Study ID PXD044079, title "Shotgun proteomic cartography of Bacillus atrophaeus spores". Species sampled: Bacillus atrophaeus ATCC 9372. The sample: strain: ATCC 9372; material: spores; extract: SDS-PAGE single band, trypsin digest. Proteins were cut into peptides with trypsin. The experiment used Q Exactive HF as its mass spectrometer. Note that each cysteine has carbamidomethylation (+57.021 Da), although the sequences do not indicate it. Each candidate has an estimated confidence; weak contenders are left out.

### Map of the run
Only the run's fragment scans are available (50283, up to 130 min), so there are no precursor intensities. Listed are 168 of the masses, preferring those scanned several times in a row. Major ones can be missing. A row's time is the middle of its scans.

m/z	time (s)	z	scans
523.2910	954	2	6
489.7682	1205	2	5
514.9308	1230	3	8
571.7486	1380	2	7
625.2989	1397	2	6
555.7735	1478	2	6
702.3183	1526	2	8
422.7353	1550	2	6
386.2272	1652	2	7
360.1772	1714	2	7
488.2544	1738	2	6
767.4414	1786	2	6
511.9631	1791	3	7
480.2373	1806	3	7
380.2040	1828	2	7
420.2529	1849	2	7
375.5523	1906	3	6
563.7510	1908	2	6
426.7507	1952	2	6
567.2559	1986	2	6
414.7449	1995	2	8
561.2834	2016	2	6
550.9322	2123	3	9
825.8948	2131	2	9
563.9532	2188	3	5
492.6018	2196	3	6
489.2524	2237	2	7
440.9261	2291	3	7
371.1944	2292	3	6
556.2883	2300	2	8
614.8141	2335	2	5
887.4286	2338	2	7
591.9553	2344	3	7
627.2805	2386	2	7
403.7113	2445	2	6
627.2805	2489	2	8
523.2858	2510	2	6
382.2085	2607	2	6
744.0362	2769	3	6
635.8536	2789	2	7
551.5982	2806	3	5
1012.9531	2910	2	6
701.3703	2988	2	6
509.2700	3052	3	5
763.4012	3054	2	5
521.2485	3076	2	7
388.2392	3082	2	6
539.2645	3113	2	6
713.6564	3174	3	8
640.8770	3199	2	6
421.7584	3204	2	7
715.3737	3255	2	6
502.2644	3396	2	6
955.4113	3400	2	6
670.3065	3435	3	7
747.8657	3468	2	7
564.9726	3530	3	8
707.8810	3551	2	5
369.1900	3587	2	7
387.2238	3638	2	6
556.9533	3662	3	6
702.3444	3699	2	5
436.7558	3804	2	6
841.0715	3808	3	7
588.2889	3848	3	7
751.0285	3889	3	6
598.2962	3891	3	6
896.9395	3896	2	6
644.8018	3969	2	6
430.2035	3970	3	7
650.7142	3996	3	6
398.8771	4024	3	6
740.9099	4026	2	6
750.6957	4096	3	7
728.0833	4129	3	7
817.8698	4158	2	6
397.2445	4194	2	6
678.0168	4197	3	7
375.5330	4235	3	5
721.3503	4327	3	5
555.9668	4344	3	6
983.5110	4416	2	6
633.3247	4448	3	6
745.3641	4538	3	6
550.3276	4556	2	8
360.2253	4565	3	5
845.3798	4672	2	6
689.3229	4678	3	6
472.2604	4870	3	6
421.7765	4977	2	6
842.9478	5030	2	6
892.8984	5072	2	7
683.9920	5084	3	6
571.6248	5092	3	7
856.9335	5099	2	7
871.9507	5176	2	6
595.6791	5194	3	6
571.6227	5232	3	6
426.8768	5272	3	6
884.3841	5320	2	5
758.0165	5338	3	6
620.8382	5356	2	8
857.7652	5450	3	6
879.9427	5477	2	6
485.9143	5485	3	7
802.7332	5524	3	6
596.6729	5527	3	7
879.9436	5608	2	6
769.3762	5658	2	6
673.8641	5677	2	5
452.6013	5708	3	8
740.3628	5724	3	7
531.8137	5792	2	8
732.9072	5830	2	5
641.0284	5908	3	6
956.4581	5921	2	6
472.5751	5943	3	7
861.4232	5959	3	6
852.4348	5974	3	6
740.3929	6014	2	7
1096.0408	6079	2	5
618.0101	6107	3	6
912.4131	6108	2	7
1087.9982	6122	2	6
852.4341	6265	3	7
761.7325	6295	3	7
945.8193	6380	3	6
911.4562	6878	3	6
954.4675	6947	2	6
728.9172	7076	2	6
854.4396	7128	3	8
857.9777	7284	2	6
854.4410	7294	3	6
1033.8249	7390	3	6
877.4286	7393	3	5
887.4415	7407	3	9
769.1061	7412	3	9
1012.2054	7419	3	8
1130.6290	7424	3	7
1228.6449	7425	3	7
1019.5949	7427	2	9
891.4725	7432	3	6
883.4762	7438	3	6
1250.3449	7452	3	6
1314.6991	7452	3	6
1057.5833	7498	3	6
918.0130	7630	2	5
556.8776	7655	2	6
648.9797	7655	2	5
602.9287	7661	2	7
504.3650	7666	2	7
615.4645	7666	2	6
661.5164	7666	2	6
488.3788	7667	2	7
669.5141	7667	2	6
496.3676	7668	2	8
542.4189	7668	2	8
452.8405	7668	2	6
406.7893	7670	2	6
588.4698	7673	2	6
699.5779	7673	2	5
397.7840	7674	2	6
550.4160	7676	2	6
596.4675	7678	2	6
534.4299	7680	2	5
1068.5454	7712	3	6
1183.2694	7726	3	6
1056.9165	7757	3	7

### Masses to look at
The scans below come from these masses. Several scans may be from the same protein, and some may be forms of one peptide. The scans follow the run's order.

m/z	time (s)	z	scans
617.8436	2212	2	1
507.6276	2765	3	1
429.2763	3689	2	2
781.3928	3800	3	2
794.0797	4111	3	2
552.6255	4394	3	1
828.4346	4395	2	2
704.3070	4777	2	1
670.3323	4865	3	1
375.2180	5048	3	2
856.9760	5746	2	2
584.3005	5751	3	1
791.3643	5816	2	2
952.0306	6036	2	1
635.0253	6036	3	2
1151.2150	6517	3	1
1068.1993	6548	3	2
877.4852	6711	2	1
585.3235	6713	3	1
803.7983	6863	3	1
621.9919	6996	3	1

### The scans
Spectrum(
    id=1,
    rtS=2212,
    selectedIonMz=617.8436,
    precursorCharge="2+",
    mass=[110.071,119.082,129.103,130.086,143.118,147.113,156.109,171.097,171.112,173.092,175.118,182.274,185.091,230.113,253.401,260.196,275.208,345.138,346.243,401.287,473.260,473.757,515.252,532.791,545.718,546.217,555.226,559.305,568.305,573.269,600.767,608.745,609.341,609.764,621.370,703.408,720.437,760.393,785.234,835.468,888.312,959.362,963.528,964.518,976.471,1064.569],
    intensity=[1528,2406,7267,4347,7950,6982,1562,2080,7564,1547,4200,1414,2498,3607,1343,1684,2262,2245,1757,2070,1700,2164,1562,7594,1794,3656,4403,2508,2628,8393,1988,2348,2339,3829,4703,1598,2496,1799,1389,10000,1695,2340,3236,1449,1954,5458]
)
What it could be:
- VATQDVFQAKK (0.99)
Protein: Aconitate hydratase (BATR1942_07030, A0ABM5LX00)
Labelled peaks:
m/z 147.113: y1
m/z 275.208: y2
m/z 346.243: y3
m/z 621.370: y5
m/z 720.437: y6
m/z 835.468: y7
m/z 963.528: y8
m/z 1064.569: y9
m/z 532.791: y9 2+
m/z 568.305: y10 2+
m/z 171.112: b2
m/z 515.252: b5
m/z 129.103: y1-H2O
m/z 130.086: y1-NH3
m/z 703.408: y6-NH3
m/z 473.260: y8-H2O 2+
m/z 473.757: y8-NH3 2+
m/z 559.305: y10-H2O 2+
m/z 143.118: a2
m/z 173.092: internal-AT
m/z 230.113: internal-TQ
m/z 345.138: internal-TQD

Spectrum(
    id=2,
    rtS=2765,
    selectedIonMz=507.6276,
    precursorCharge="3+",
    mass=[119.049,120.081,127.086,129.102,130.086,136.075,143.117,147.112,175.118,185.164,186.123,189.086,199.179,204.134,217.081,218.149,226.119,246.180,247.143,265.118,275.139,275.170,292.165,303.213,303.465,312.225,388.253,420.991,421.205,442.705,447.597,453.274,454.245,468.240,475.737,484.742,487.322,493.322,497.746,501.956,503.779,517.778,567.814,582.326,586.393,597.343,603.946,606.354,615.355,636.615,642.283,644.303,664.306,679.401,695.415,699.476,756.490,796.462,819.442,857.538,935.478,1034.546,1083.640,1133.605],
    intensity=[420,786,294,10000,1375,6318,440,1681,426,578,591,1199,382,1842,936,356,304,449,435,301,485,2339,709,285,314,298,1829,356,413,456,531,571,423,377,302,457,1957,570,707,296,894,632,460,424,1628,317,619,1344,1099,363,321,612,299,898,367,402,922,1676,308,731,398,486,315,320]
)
What it could be:
- YKEDKTGLVVIAGK (0.99)
Protein: Aconitate hydratase (BATR1942_07030, A0ABM5LX00)
Labelled peaks:
m/z 147.112: y1
m/z 204.134: y2
m/z 275.170: y3
m/z 388.253: y4
m/z 487.322: y5
m/z 586.393: y6
m/z 699.476: y7
m/z 756.490: y8
m/z 857.538: y9
m/z 493.322: y10 2+
m/z 615.355: y12 2+
m/z 679.401: y13 2+
m/z 453.274: y13 3+
m/z 292.165: b2
m/z 421.205: b3
m/z 935.478: b8
m/z 468.240: b8 2+
m/z 1034.546: b9
m/z 517.778: b9 2+
m/z 1133.605: b10
m/z 129.102: y1-H2O
m/z 130.086: y1-NH3
m/z 186.123: y2-H2O
m/z 1083.640: y11-NH3
m/z 606.354: y12-H2O 2+
m/z 275.139: b2-NH3
m/z 501.956: prec-NH3 3+
m/z 312.225: internal-LVV
m/z 136.075: Y immonium

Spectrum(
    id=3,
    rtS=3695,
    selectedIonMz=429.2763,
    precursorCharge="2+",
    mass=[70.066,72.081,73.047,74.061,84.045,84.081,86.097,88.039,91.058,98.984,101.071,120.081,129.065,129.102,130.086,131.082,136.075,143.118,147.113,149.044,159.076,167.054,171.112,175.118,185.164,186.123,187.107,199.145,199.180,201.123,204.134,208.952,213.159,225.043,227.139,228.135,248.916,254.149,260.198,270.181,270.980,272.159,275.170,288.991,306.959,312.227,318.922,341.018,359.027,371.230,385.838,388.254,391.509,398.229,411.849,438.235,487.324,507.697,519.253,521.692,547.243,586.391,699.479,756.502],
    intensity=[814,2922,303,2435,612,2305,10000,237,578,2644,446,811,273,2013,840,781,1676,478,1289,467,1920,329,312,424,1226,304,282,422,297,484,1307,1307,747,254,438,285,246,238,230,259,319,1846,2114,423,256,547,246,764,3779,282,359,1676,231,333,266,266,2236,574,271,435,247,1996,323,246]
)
Compared with scan 2, this peptide measures about 663.32 Da lighter. Shared peaks include scan 2's y1, y2, y3, y4, y5, y6, y7 and y8. Shifted by that mass: scan 2's b8 to 272.159 (b3 here), b9 to 371.230 (b4 here).
What it could be:
- TGLVVIAGK (0.99)
Protein: Aconitate hydratase (BATR1942_07030, A0ABM5LX00)
Labelled peaks:
m/z 147.113: y1
m/z 204.134: y2
m/z 275.170: y3
m/z 388.254: y4
m/z 487.324: y5
m/z 586.391: y6
m/z 699.479: y7
m/z 756.502: y8
m/z 159.076: b2
m/z 272.159: b3
m/z 371.230: b4
m/z 129.102: y1-H2O
m/z 130.086: y1-NH3
m/z 186.123: y2-H2O
m/z 187.107: y2-NH3
m/z 254.149: b3-H2O
m/z 74.061: a1
m/z 131.082: a2
m/z 101.071: internal-AG-CO
m/z 129.065: internal-AG
m/z 143.118: internal-GL-CO
m/z 171.112: internal-GL
m/z 185.164: internal-LV-CO
m/z 199.145: internal-VV
m/z 213.159: internal-LV
m/z 270.181: internal-GLV
m/z 312.227: internal-LVV
m/z 72.081: V immonium
m/z 84.081: K-NH3 immonium
m/z 86.097: L/I immonium

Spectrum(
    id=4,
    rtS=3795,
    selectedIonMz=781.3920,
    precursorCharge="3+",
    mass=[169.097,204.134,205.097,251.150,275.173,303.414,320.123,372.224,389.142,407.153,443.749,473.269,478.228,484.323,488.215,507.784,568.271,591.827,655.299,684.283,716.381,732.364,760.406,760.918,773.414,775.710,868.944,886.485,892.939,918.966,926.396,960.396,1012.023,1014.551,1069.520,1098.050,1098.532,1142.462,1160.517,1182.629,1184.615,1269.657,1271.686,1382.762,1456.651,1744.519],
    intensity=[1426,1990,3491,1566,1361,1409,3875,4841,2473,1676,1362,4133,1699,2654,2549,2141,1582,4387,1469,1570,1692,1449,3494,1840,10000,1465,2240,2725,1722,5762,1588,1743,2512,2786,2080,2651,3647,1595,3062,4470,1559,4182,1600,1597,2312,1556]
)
What it could be:
- FGDSVTTDHISPAGAIGKDTPAGK (0.99)
Protein: Aconitate hydratase (BATR1942_07030, A0ABM5LX00)
Labelled peaks:
m/z 204.134: y2
m/z 275.173: y3
m/z 372.224: y4
m/z 473.269: y5
m/z 716.381: y7
m/z 773.414: y8
m/z 886.485: y9
m/z 443.749: y9 2+
m/z 1014.551: y11
m/z 507.784: y11 2+
m/z 1182.629: y13
m/z 591.827: y13 2+
m/z 1269.657: y14
m/z 1382.762: y15
m/z 760.406: y16 2+
m/z 918.966: y19 2+
m/z 1012.023: y21 2+
m/z 1069.520: y22 2+
m/z 1098.050: y23 2+
m/z 732.364: y23 3+
m/z 205.097: b2
m/z 320.123: b3
m/z 407.153: b4
m/z 960.396: b9
m/z 1160.517: b11
m/z 1456.651: b15
m/z 1098.532: b23 2+
m/z 389.142: b4-H2O
m/z 488.215: b5-H2O
m/z 868.944: b18-H2O 2+
m/z 775.710: prec-NH3 3+
m/z 169.097: internal-PA
m/z 251.150: internal-HI

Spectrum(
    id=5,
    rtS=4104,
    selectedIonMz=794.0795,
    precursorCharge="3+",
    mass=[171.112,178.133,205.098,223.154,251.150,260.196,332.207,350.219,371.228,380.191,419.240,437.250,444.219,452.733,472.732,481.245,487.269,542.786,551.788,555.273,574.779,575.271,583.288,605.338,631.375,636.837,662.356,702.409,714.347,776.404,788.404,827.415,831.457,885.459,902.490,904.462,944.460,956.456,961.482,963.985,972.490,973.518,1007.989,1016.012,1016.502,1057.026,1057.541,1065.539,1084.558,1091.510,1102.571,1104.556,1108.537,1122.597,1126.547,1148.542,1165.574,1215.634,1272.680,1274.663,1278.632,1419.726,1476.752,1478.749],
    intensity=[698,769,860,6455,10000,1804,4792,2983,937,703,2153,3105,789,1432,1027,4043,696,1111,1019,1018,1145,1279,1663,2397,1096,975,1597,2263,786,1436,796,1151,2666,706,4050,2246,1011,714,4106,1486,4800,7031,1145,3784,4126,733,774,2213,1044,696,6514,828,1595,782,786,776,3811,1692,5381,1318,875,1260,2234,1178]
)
What it could be:
- HLVSPAGNQGFGLEAAEANKEIK (0.99)
Protein: Aconitate hydratase (BATR1942_07030, A0ABM5LX00)
Labelled peaks:
m/z 260.196: y2
m/z 631.375: y5
m/z 702.409: y6
m/z 831.457: y7
m/z 902.490: y8
m/z 973.518: y9
m/z 487.269: y9 2+
m/z 1102.571: y10
m/z 551.788: y10 2+
m/z 1215.634: y11
m/z 1272.680: y12
m/z 636.837: y12 2+
m/z 1419.726: y13
m/z 1476.752: y14
m/z 972.490: y19 2+
m/z 1016.012: y20 2+
m/z 1065.539: y21 2+
m/z 251.150: b2
m/z 350.219: b3
m/z 437.250: b4
m/z 605.338: b6
m/z 662.356: b7
m/z 776.404: b8
m/z 904.462: b9
m/z 452.733: b9 2+
m/z 961.482: b10
m/z 481.245: b10 2+
m/z 1108.537: b11
m/z 1165.574: b12
m/z 583.288: b12 2+
m/z 1478.749: b15
m/z 371.228: y3-H2O
m/z 885.459: y8-NH3
m/z 1084.558: y10-H2O
m/z 542.786: y10-H2O 2+
m/z 963.985: y19-NH3 2+
m/z 1057.026: y21-NH3 2+
m/z 332.207: b3-H2O
m/z 419.240: b4-H2O
m/z 380.191: b8-NH3 2+
m/z 444.219: b9-NH3 2+
m/z 944.460: b10-NH3
m/z 472.732: b10-NH3 2+
m/z 1091.510: b11-NH3
m/z 1148.542: b12-NH3
m/z 574.779: b12-NH3 2+
m/z 223.154: a2
m/z 788.404: prec-NH3 3+
m/z 171.112: internal-GL
m/z 205.098: internal-GF

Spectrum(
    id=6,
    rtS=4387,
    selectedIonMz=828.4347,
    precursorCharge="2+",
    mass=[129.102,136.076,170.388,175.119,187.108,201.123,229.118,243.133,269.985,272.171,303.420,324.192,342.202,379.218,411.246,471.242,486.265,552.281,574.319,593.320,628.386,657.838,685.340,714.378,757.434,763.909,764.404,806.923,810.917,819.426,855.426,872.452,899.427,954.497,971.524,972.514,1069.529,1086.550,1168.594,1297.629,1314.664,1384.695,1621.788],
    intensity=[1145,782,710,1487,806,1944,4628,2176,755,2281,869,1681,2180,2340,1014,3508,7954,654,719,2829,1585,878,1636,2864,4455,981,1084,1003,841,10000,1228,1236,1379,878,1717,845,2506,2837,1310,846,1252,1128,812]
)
What it could be:
- EVIEVDVDETVRPR (0.99)
Protein: Aconitate hydratase (BATR1942_07030, A0ABM5LX00)
Labelled peaks:
m/z 175.119: y1
m/z 272.171: y2
m/z 628.386: y5
m/z 757.434: y6
m/z 872.452: y7
m/z 971.524: y8
m/z 486.265: y8 2+
m/z 1086.550: y9
m/z 593.320: y10 2+
m/z 1314.664: y11
m/z 657.838: y11 2+
m/z 714.378: y12 2+
m/z 763.909: y13 2+
m/z 229.118: b2
m/z 342.202: b3
m/z 471.242: b4
m/z 685.340: b6
m/z 899.427: b8
m/z 1384.695: b12
m/z 411.246: y3-NH3
m/z 855.426: y7-NH3
m/z 954.497: y8-NH3
m/z 1069.529: y9-NH3
m/z 1168.594: y10-NH3
m/z 1297.629: y11-NH3
m/z 324.192: b3-H2O
m/z 201.123: a2
m/z 819.426: prec-H2O 2+
m/z 243.133: internal-IE
m/z 764.404: y13 2+ isotope

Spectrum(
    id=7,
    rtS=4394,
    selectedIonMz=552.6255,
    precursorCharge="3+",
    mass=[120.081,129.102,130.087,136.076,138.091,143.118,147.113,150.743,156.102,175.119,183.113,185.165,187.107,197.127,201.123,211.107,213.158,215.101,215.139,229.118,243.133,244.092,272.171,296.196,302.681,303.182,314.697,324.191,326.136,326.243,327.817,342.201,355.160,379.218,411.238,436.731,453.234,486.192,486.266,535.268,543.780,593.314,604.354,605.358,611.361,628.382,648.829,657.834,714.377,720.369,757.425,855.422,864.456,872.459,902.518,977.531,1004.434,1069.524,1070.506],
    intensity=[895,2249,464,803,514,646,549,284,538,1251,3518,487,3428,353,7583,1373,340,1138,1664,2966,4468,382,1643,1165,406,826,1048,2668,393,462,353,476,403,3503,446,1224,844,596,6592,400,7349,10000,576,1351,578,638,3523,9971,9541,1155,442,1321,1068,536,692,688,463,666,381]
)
Same neutral mass as scan 6, in a different charge state and at about the same time. Recurring here: that scan's y2, y5, y6, y7, y8 2+, y10 2+, y11 2+ and y12 2+.
What it could be:
- EVIEVDVDETVRPR (0.99)
Protein: Aconitate hydratase (BATR1942_07030, A0ABM5LX00)
Labelled peaks:
m/z 175.119: y1
m/z 272.171: y2
m/z 628.382: y5
m/z 314.697: y5 2+
m/z 757.425: y6
m/z 379.218: y6 2+
m/z 872.459: y7
m/z 436.731: y7 2+
m/z 486.266: y8 2+
m/z 543.780: y9 2+
m/z 593.314: y10 2+
m/z 657.834: y11 2+
m/z 714.377: y12 2+
m/z 229.118: b2
m/z 342.201: b3
m/z 611.361: y5-NH3
m/z 855.422: y7-NH3
m/z 1069.524: y9-NH3
m/z 535.268: y9-NH3 2+
m/z 648.829: y11-H2O 2+
m/z 211.107: b2-H2O
m/z 324.191: b3-H2O
m/z 453.234: b4-H2O
m/z 201.123: a2
m/z 185.165: internal-VI-CO
m/z 187.107: internal-VD-CO
m/z 213.158: internal-VI
m/z 215.101: internal-VD
m/z 215.139: internal-IE-CO
m/z 243.133: internal-IE

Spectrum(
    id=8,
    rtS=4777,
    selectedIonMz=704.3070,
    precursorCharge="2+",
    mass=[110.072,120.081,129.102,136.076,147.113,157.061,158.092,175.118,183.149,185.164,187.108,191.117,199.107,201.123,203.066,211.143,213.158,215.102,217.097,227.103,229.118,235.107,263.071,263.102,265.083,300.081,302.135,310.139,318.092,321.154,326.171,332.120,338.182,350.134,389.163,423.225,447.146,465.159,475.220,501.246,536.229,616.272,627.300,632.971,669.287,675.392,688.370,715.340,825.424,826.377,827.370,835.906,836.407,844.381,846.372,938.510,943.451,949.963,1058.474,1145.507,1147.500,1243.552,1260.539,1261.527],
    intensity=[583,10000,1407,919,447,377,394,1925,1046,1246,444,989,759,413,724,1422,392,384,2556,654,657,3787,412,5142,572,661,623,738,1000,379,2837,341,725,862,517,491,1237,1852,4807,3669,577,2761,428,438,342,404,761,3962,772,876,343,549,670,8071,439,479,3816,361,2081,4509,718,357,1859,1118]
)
What it could be:
- FDSDVEVDYYR (0.99)
Protein: Aconitate hydratase (BATR1942_07030, A0ABM5LX00)
Labelled peaks:
m/z 175.118: y1
m/z 338.182: y2
m/z 501.246: y3
m/z 616.272: y4
m/z 715.340: y5
m/z 844.381: y6
m/z 943.451: y7
m/z 1058.474: y8
m/z 1145.507: y9
m/z 1260.539: y10
m/z 263.102: b2
m/z 350.134: b3
m/z 465.159: b4
m/z 158.092: y1-NH3
m/z 321.154: y2-NH3
m/z 826.377: y6-H2O
m/z 332.120: b3-H2O
m/z 447.146: b4-H2O
m/z 235.107: a2
m/z 187.108: internal-DV-CO
m/z 201.123: internal-VE-CO
m/z 203.066: internal-DS
m/z 215.102: internal-DV
m/z 229.118: internal-VE
m/z 300.081: internal-DSD-H2O
m/z 302.135: internal-SDV
m/z 318.092: internal-DSD
m/z 120.081: F immonium
m/z 136.076: Y immonium

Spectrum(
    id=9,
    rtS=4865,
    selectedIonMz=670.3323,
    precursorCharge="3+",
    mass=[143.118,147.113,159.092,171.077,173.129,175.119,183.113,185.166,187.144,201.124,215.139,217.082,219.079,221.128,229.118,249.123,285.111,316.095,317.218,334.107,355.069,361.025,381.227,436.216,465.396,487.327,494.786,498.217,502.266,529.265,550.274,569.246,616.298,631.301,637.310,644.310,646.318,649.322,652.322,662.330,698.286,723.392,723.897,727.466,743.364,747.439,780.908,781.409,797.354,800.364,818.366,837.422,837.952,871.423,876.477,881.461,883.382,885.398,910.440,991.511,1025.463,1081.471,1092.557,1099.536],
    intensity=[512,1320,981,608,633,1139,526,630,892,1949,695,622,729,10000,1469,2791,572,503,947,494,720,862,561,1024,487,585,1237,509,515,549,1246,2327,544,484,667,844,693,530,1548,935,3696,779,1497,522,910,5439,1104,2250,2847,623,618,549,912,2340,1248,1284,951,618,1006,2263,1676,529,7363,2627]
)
What it could be:
- LTGRDAEQIDIVEAYCR (0.99)
Protein: Aconitate hydratase (BATR1942_07030, A0ABM5LX00)
Labelled peaks:
m/z 175.119: y1
m/z 498.217: y3
m/z 569.246: y4
m/z 698.286: y5
m/z 797.354: y6
m/z 910.440: y7
m/z 1025.463: y8
m/z 215.139: b2
m/z 743.364: b7
m/z 871.423: b8
m/z 436.216: b8 2+
m/z 1099.536: b10
m/z 550.274: b10 2+
m/z 187.144: a2
Probably co-isolated: TFTDEPYGIAVK, 2+, precursor 670.84. Ions: y1 147.113, b2 249.123, y3 317.218, y7 747.439, y8 876.477, y9 991.511, y10 1092.557

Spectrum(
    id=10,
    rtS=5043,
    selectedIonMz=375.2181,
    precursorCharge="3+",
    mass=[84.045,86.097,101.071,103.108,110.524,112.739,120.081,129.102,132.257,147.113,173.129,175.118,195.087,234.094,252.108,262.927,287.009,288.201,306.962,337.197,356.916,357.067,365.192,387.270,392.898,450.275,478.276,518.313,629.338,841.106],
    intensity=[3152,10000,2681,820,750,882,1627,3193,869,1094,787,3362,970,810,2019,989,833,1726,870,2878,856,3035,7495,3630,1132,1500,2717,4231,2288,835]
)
What it could be:
- HGGILQMVLR (0.99)
Protein: Aconitate hydratase (BATR1942_07030, A0ABM5LX00)
Labelled peaks:
m/z 175.118: y1
m/z 288.201: y2
m/z 387.270: y3
m/z 518.313: y4
m/z 195.087: b2
m/z 252.108: b3
m/z 365.192: b4
m/z 478.276: b5
m/z 629.338: y5-NH3
m/z 337.197: a4
m/z 84.045: Q-NH3 immonium
m/z 86.097: L/I immonium
m/z 101.071: Q immonium

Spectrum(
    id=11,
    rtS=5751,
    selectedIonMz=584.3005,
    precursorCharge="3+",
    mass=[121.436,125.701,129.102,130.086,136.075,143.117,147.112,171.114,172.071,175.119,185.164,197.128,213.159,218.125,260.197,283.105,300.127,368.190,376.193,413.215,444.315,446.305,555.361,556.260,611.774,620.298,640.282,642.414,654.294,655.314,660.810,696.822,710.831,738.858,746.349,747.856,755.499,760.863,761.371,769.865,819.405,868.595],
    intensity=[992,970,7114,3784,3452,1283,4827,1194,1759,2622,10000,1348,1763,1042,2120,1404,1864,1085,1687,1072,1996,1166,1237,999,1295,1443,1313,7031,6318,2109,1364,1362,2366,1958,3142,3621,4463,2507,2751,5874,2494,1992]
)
What it could be:
- LVGELPNGTTATDLALK plus a calcium ion in place of two protons (+37.947 Da), site not determined (0.40)
Protein: Aconitate hydratase (BATR1942_07030, A0ABM5LX00), if the peptide is right
Labelled peaks:
m/z 147.112: y1
m/z 260.197: y2
m/z 444.315: y4
m/z 620.298: y12 2+
m/z 769.865: y15 2+
m/z 819.405: y16 2+
m/z 213.159: b2
m/z 129.102: y1-H2O
m/z 130.086: y1-NH3
m/z 611.774: y12-NH3 2+
m/z 760.863: y15-H2O 2+
m/z 185.164: a2
m/z 761.371: y15-H2O 2+ isotope

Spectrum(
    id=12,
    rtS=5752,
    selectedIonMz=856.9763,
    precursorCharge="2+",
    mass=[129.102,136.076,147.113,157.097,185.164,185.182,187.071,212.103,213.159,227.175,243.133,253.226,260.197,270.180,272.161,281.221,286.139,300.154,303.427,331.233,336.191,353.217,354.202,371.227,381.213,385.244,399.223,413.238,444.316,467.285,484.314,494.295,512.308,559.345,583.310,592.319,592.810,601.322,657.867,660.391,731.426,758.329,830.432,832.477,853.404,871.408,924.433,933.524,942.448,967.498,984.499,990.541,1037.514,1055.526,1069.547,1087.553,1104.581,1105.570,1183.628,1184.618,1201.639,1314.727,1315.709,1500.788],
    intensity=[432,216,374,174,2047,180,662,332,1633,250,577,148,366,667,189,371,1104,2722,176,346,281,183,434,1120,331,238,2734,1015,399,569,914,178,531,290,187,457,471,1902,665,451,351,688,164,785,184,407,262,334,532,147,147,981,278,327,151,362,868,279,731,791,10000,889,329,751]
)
What it could be:
- LVGELPNGTTATDLALK (0.99)
Protein: Aconitate hydratase (BATR1942_07030, A0ABM5LX00)
Labelled peaks:
m/z 147.113: y1
m/z 260.197: y2
m/z 331.233: y3
m/z 444.316: y4
m/z 559.345: y5
m/z 660.391: y6
m/z 731.426: y7
m/z 832.477: y8
m/z 933.524: y9
m/z 990.541: y10
m/z 1104.581: y11
m/z 1201.639: y12
m/z 601.322: y12 2+
m/z 1314.727: y13
m/z 657.867: y13 2+
m/z 1500.788: y15
m/z 213.159: b2
m/z 270.180: b3
m/z 399.223: b4
m/z 512.308: b5
m/z 129.102: y1-H2O
m/z 1087.553: y11-NH3
m/z 1183.628: y12-H2O
m/z 1184.618: y12-NH3
m/z 592.319: y12-H2O 2+
m/z 592.810: y12-NH3 2+
m/z 381.213: b4-H2O
m/z 494.295: b5-H2O
m/z 185.164: a2
m/z 371.227: a4
m/z 484.314: a5
m/z 157.097: internal-VG
m/z 187.071: internal-GE
m/z 212.103: internal-PN
m/z 243.133: internal-EL
m/z 286.139: internal-VGE
m/z 300.154: internal-GEL
m/z 413.238: internal-DLAL

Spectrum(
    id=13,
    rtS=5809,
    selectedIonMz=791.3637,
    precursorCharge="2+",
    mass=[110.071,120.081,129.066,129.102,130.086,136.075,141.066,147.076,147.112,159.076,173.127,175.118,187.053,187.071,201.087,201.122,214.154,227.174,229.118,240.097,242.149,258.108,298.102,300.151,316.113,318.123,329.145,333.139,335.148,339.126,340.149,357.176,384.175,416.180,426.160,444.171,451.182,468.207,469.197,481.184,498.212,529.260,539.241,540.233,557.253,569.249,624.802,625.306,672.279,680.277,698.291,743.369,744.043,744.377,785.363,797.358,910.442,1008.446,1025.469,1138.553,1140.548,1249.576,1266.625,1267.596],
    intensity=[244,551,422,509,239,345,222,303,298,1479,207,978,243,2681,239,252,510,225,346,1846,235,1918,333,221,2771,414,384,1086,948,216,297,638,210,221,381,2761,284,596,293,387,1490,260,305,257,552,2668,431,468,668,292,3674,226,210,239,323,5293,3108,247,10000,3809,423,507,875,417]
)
Compared with scan 9, this peptide measures about 427.26 Da lighter. Recurring here: that scan's y1, y3, y4, y5, y6, y7 and y8. Shifted by that mass: scan 9's b8 to 444.171 (b4 here), b10 to 672.279 (b6 here).
What it could be:
- DAEQIDIVEAYCR (0.99)
Protein: Aconitate hydratase (BATR1942_07030, A0ABM5LX00)
Labelled peaks:
m/z 175.118: y1
m/z 335.148: y2
m/z 498.212: y3
m/z 569.249: y4
m/z 698.291: y5
m/z 797.358: y6
m/z 910.442: y7
m/z 1025.469: y8
m/z 1138.553: y9
m/z 187.071: b2
m/z 316.113: b3
m/z 444.171: b4
m/z 557.253: b5
m/z 672.279: b6
m/z 785.363: b7
m/z 318.123: y2-NH3
m/z 481.184: y3-NH3
m/z 680.277: y5-H2O
m/z 1008.446: y8-NH3
m/z 1249.576: y10-NH3
m/z 624.802: y10-H2O 2+
m/z 298.102: b3-H2O
m/z 426.160: b4-H2O
m/z 539.241: b5-H2O
m/z 540.233: b5-NH3
m/z 159.076: a2
m/z 529.260: a5
m/z 201.087: internal-AE
m/z 201.122: internal-ID-CO
m/z 214.154: internal-QI-CO
m/z 229.118: internal-ID
m/z 240.097: internal-EQ-H2O
m/z 242.149: internal-QI
m/z 258.108: internal-EQ
m/z 329.145: internal-AEQ
m/z 357.176: internal-QID
m/z 136.075: Y immonium
m/z 625.306: y10-H2O 2+ isotope

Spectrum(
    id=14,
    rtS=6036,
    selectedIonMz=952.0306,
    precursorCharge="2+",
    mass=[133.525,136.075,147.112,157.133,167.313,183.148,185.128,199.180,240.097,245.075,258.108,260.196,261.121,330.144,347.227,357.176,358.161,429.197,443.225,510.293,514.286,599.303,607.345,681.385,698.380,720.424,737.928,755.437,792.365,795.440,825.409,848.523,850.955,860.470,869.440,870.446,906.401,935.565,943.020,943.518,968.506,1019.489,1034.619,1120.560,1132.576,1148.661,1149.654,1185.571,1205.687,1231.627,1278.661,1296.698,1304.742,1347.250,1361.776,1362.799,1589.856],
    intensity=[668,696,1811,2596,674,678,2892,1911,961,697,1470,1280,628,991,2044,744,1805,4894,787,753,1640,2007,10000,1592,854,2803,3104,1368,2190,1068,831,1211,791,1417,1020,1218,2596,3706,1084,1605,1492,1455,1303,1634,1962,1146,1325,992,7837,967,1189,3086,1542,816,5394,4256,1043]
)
What it could be:
- ALEDLGVGNVSKLPYSIK (0.99)
Protein: Aconitate hydratase (BATR1942_07030, A0ABM5LX00)
Labelled peaks:
m/z 147.112: y1
m/z 260.196: y2
m/z 347.227: y3
m/z 510.293: y4
m/z 607.345: y5
m/z 720.424: y6
m/z 848.523: y7
m/z 935.565: y8
m/z 1034.619: y9
m/z 1148.661: y10
m/z 1205.687: y11
m/z 1304.742: y12
m/z 1361.776: y13
m/z 681.385: y13 2+
m/z 737.928: y14 2+
m/z 795.440: y15 2+
m/z 185.128: b2
m/z 429.197: b4
m/z 599.303: b6
m/z 698.380: b7
m/z 869.440: b9
m/z 968.506: b10
m/z 1296.698: b13
m/z 850.955: y16-H2O 2+
m/z 157.133: a2
m/z 943.020: prec-H2O 2+
m/z 943.518: prec-NH3 2+
m/z 245.075: internal-ED
m/z 261.121: internal-PY
m/z 358.161: internal-LED
m/z 136.075: Y immonium

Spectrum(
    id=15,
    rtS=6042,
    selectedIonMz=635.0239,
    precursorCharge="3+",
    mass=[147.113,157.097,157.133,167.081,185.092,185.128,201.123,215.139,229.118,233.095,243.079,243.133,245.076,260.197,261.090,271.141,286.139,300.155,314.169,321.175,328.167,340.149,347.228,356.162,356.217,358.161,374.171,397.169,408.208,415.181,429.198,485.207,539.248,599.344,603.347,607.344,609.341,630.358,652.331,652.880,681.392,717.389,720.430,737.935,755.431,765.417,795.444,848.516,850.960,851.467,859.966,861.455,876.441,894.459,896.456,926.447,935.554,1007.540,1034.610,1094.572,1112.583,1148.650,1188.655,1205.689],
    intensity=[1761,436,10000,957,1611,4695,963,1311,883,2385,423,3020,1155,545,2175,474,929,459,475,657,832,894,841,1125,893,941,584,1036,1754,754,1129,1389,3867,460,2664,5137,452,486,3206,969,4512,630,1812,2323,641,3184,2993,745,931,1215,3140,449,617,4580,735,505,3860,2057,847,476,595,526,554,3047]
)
The same neutral mass as scan 14, at another charge and at about the same time. The peaks in common include that scan's y7, y8, y9, y10, y11, y13 2+, y14 2+ and y15 2+.
What it could be:
- ALEDLGVGNVSKLPYSIK (0.99)
Protein: Aconitate hydratase (BATR1942_07030, A0ABM5LX00)
Labelled peaks:
m/z 147.113: y1
m/z 260.197: y2
m/z 347.228: y3
m/z 607.344: y5
m/z 720.430: y6
m/z 848.516: y7
m/z 935.554: y8
m/z 1034.610: y9
m/z 1148.650: y10
m/z 1205.689: y11
m/z 603.347: y11 2+
m/z 652.880: y12 2+
m/z 681.392: y13 2+
m/z 737.935: y14 2+
m/z 795.444: y15 2+
m/z 859.966: y16 2+
m/z 185.128: b2
m/z 314.169: b3
m/z 429.198: b4
m/z 1188.655: y11-NH3
m/z 850.960: y16-H2O 2+
m/z 851.467: y16-NH3 2+
m/z 157.133: a2
m/z 157.097: internal-GV
m/z 201.123: internal-SI
m/z 215.139: internal-LE-CO
m/z 229.118: internal-DL
m/z 243.133: internal-LE
m/z 245.076: internal-ED
m/z 271.141: internal-VGN
m/z 286.139: internal-DLG
m/z 340.149: internal-LED-H2O
m/z 358.161: internal-LED
m/z 415.181: internal-EDLG

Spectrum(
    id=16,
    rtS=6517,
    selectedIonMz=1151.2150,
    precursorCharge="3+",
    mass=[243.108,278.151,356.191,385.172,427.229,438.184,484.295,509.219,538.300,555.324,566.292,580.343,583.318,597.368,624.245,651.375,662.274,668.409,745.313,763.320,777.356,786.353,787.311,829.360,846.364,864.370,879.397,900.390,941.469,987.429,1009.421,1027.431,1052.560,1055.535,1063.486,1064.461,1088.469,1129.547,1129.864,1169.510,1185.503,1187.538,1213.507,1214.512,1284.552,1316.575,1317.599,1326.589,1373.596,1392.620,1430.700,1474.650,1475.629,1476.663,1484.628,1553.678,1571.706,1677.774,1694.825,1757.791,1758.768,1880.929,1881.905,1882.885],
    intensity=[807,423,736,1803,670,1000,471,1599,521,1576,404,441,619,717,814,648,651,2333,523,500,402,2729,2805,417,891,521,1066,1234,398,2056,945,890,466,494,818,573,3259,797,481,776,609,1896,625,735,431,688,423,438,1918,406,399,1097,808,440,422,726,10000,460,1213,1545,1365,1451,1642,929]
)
What it could be:
- IKNQIAPGTEGGYTTYWPTGEVTSIYDACMK (0.99)
Protein: Aconitate hydratase (BATR1942_07030, A0ABM5LX00)
Labelled peaks:
m/z 278.151: y2
m/z 438.184: y3
m/z 509.219: y4
m/z 624.245: y5
m/z 787.311: y6
m/z 900.390: y7
m/z 987.429: y8
m/z 1088.469: y9
m/z 1187.538: y10
m/z 1316.575: y11
m/z 1373.596: y12
m/z 1474.650: y13
m/z 1571.706: y14
m/z 786.353: y14 2+
m/z 1757.791: y15
m/z 879.397: y15 2+
m/z 1392.620: y25 2+
m/z 484.295: b4
m/z 597.368: b5
m/z 668.409: b6
m/z 1052.560: b10
m/z 1430.700: b14
m/z 1694.825: b16
m/z 1880.929: b17
m/z 1169.510: y10-H2O
m/z 1553.678: y14-H2O
m/z 777.356: y14-H2O 2+
m/z 580.343: b5-NH3
m/z 651.375: b6-NH3
m/z 243.108: internal-NQ
m/z 356.191: internal-NQI
m/z 385.172: internal-PGTE
m/z 427.229: internal-NQIA

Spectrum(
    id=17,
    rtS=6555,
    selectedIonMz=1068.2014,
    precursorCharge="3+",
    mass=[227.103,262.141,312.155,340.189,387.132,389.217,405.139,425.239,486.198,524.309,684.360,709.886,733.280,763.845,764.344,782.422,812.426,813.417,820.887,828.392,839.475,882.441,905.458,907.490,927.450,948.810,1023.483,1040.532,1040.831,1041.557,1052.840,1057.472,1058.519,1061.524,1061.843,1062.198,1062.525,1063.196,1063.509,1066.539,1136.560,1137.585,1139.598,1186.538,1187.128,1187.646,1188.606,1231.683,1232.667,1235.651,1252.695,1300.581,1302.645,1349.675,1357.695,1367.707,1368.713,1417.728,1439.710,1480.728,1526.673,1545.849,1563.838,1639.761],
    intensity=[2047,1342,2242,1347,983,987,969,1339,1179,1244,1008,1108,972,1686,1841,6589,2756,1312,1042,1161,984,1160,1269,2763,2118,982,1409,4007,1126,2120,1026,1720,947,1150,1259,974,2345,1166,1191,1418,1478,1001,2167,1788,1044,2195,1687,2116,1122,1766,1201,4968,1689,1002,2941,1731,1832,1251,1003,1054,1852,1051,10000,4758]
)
What it could be:
- AMDSVGGDPDKINPEIPVDLVIDHSVQVDK (0.99)
Protein: Aconitate hydratase (BATR1942_07030, A0ABM5LX00)
Labelled peaks:
m/z 262.141: y2
m/z 812.426: y7
m/z 927.450: y8
m/z 1040.532: y9
m/z 1139.598: y10
m/z 1252.695: y11
m/z 1367.707: y12
m/z 684.360: y12 2+
m/z 1563.838: y14
m/z 782.422: y14 2+
m/z 1187.128: y21 2+
m/z 1235.651: y22 2+
m/z 405.139: b4
m/z 733.280: b8
m/z 1186.538: b12
m/z 1300.581: b13
m/z 1526.673: b15
m/z 763.845: b15 2+
m/z 1639.761: b16
m/z 1545.849: y14-H2O
m/z 387.132: b4-H2O
m/z 486.198: b5-H2O
m/z 1023.483: b20-H2O 2+
m/z 1062.198: prec-H2O 3+
m/z 1062.525: prec-NH3 3+
m/z 227.103: internal-PE
m/z 312.155: internal-PVD
m/z 340.189: internal-PEI
m/z 425.239: internal-IPVD
m/z 524.309: internal-PVDLV
m/z 764.344: b15 2+ isotope
m/z 1368.713: y12 isotope

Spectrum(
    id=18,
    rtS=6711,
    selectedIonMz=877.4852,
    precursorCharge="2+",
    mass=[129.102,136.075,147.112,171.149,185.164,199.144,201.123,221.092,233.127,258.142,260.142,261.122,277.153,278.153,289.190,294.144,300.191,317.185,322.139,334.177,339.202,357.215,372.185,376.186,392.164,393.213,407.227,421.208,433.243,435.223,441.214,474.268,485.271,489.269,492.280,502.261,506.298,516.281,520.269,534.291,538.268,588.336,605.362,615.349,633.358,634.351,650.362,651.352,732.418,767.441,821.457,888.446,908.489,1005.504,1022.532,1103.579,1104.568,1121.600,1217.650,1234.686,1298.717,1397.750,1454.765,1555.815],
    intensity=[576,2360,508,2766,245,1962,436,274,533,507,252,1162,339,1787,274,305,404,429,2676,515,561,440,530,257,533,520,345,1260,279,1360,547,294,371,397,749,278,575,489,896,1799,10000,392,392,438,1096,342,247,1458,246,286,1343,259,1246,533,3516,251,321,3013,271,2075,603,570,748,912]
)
What it could be:
- VVTGYLVNSGLLPYMK (0.99)
Protein: Aconitate hydratase (BATR1942_07030, A0ABM5LX00)
Labelled peaks:
m/z 147.112: y1
m/z 278.153: y2
m/z 441.214: y3
m/z 538.268: y4
m/z 651.352: y5
m/z 821.457: y7
m/z 908.489: y8
m/z 1022.532: y9
m/z 1121.600: y10
m/z 1234.686: y11
m/z 1397.750: y12
m/z 1454.765: y13
m/z 1555.815: y14
m/z 199.144: b2
m/z 300.191: b3
m/z 357.215: b4
m/z 633.358: b6
m/z 129.102: y1-H2O
m/z 260.142: y2-H2O
m/z 1005.504: y9-NH3
m/z 1103.579: y10-H2O
m/z 1104.568: y10-NH3
m/z 1217.650: y11-NH3
m/z 339.202: b4-H2O
m/z 502.261: b5-H2O
m/z 615.349: b6-H2O
m/z 171.149: a2
m/z 605.362: a6
m/z 201.123: internal-VT
m/z 221.092: internal-GY
m/z 233.127: internal-PY-CO
m/z 258.142: internal-VTG
m/z 261.122: internal-PY
m/z 277.153: internal-YL
m/z 322.139: internal-TGY
m/z 334.177: internal-GYL
m/z 372.185: internal-NSGL
m/z 392.164: internal-PYM
m/z 421.208: internal-VTGY
m/z 433.243: internal-GYLV
m/z 435.223: internal-TGYL
m/z 136.075: Y immonium

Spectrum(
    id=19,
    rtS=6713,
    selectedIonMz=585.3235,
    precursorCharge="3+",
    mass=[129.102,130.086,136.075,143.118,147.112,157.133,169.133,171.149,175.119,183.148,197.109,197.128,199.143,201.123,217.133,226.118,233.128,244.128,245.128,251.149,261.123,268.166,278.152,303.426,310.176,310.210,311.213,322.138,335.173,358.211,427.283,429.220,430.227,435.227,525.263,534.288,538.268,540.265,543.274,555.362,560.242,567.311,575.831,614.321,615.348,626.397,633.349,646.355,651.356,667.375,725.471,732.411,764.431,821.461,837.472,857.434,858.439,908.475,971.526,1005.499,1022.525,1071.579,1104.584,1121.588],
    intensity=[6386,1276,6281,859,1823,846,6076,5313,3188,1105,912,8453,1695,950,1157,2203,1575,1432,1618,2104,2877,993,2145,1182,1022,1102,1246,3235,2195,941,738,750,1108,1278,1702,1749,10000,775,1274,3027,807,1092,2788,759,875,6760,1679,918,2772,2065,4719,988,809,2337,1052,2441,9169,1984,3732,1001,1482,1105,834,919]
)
Same neutral mass as scan 18, at another charge and at about the same time. Recurring here: scan 18's y1, y2, y4, y5, y7, y8, y9 and y10.
What it could be:
- VVTGYLVNSGLLPYMK (0.99)
Protein: Aconitate hydratase (BATR1942_07030, A0ABM5LX00)
Labelled peaks:
m/z 147.112: y1
m/z 278.152: y2
m/z 538.268: y4
m/z 651.356: y5
m/z 764.431: y6
m/z 821.461: y7
m/z 908.475: y8
m/z 1022.525: y9
m/z 1121.588: y10
m/z 199.143: b2
m/z 633.349: b6
m/z 129.102: y1-H2O
m/z 130.086: y1-NH3
m/z 261.123: y2-NH3
m/z 1005.499: y9-NH3
m/z 1104.584: y10-NH3
m/z 615.348: b6-H2O
m/z 171.149: a2
m/z 322.138: internal-TGY
m/z 136.075: Y immonium

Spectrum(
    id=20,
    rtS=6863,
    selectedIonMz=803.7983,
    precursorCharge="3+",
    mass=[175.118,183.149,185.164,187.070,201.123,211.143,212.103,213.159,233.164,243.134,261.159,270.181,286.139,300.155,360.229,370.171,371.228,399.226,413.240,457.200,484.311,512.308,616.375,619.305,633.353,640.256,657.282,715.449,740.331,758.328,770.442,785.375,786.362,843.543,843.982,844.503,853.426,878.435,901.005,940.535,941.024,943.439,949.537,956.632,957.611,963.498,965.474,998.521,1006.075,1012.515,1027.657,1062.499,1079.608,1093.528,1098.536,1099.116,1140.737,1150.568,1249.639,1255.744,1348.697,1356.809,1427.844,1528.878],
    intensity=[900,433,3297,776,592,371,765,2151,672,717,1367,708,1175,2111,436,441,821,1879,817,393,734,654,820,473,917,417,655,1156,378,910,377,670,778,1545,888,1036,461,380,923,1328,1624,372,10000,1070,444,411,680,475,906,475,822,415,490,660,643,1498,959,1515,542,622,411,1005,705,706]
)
Against scan 12, this peptide measures about 696.44 Da heavier. Shared peaks include that scan's b2, b3, b4 and b5. Moved by the same mass: that scan's y1 to 843.543 (y7 here), y2 to 956.632 (y8 here), y3 to 1027.657 (y9 here), y4 to 1140.737 (y10 here), y6 to 1356.809 (y12 here).
What it could be:
- LVGELPNGTTATDLALKVTQVLR (0.99)
Protein: Aconitate hydratase (BATR1942_07030, A0ABM5LX00)
Labelled peaks:
m/z 175.118: y1
m/z 616.375: y5
m/z 715.449: y6
m/z 843.543: y7
m/z 956.632: y8
m/z 1027.657: y9
m/z 1140.737: y10
m/z 1356.809: y12
m/z 1427.844: y13
m/z 1528.878: y14
m/z 843.982: y16 2+
m/z 901.005: y17 2+
m/z 949.537: y18 2+
m/z 1006.075: y19 2+
m/z 1099.116: y21 2+
m/z 213.159: b2
m/z 270.181: b3
m/z 399.226: b4
m/z 512.308: b5
m/z 940.535: y18-H2O 2+
m/z 941.024: y18-NH3 2+
m/z 185.164: a2
m/z 371.228: a4
m/z 484.311: a5
m/z 183.149: internal-LP-CO
m/z 187.070: internal-GE
m/z 201.123: internal-VT
m/z 211.143: internal-LP
m/z 212.103: internal-PN
m/z 243.134: internal-EL
m/z 286.139: internal-VGE
m/z 300.155: internal-GEL
m/z 370.171: internal-PNGT
m/z 413.240: internal-DLAL

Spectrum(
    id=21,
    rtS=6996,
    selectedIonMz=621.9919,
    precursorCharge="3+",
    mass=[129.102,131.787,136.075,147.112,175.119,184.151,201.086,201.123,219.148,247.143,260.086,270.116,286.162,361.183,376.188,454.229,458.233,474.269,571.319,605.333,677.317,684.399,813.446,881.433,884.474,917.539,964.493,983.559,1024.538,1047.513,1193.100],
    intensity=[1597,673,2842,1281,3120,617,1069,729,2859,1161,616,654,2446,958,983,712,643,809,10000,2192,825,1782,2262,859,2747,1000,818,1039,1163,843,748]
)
What it could be:
- FVEFFGPGVAELPLADR (0.99)
Protein: Aconitate hydratase (BATR1942_07030, A0ABM5LX00)
Labelled peaks:
m/z 175.119: y1
m/z 361.183: y3
m/z 474.269: y4
m/z 571.319: y5
m/z 286.162: y5 2+
m/z 684.399: y6
m/z 813.446: y7
m/z 884.474: y8
m/z 983.559: y9
m/z 247.143: b2
m/z 376.188: b3
m/z 881.433: b8
m/z 219.148: a2
m/z 201.086: internal-AE
m/z 454.229: internal-PGVAE

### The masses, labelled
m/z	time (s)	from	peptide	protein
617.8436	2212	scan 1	VATQDVFQAKK	Aconitate hydratase (A0ABM5LX00)
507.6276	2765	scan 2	YKEDKTGLVVIAGK	Aconitate hydratase (A0ABM5LX00)
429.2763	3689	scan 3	TGLVVIAGK	Aconitate hydratase (A0ABM5LX00)
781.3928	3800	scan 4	FGDSVTTDHISPAGAIGKDTPAGK	Aconitate hydratase (A0ABM5LX00)
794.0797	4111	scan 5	HLVSPAGNQGFGLEAAEANKEIK	Aconitate hydratase (A0ABM5LX00)
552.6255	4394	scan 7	EVIEVDVDETVRPR	Aconitate hydratase (A0ABM5LX00)
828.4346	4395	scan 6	EVIEVDVDETVRPR	Aconitate hydratase (A0ABM5LX00)
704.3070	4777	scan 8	FDSDVEVDYYR	Aconitate hydratase (A0ABM5LX00)
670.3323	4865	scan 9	LTGRDAEQIDIVEAYCR	Aconitate hydratase (A0ABM5LX00)
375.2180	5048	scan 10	HGGILQMVLR	Aconitate hydratase (A0ABM5LX00)
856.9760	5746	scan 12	LVGELPNGTTATDLALK	Aconitate hydratase (A0ABM5LX00)
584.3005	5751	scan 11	LVGELPNGTTATDLALK with a calcium ion in place of two protons (+37.947 Da) (unlocalised) (only a guess)	Aconitate hydratase (A0ABM5LX00), if the peptide is right
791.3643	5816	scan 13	DAEQIDIVEAYCR	Aconitate hydratase (A0ABM5LX00)
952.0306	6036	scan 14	ALEDLGVGNVSKLPYSIK	Aconitate hydratase (A0ABM5LX00)
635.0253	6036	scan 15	ALEDLGVGNVSKLPYSIK	Aconitate hydratase (A0ABM5LX00)
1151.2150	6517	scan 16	IKNQIAPGTEGGYTTYWPTGEVTSIYDACMK	Aconitate hydratase (A0ABM5LX00)
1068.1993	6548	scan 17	AMDSVGGDPDKINPEIPVDLVIDHSVQVDK	Aconitate hydratase (A0ABM5LX00)
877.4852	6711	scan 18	VVTGYLVNSGLLPYMK	Aconitate hydratase (A0ABM5LX00)
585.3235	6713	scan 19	VVTGYLVNSGLLPYMK	Aconitate hydratase (A0ABM5LX00)
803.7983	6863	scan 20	LVGELPNGTTATDLALKVTQVLR	Aconitate hydratase (A0ABM5LX00)
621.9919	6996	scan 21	FVEFFGPGVAELPLADR	Aconitate hydratase (A0ABM5LX00)

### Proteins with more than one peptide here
- Scans 1, 2, 3, 4, 5, 6, 7, 8, 9, 10, 12, 13, 14, 15, 16, 17, 18, 19, 20 and 21: 17 peptides of Aconitate hydratase (BATR1942_07030, A0ABM5LX00). These scans cover residues 6-16, 32-49, 112-141, 260-282, 290-306, 335-351, 403-425, 489-504, 683-706, 741-785, 846-859 and 882-902 of its 907 residues. Scan 11 may belong here too.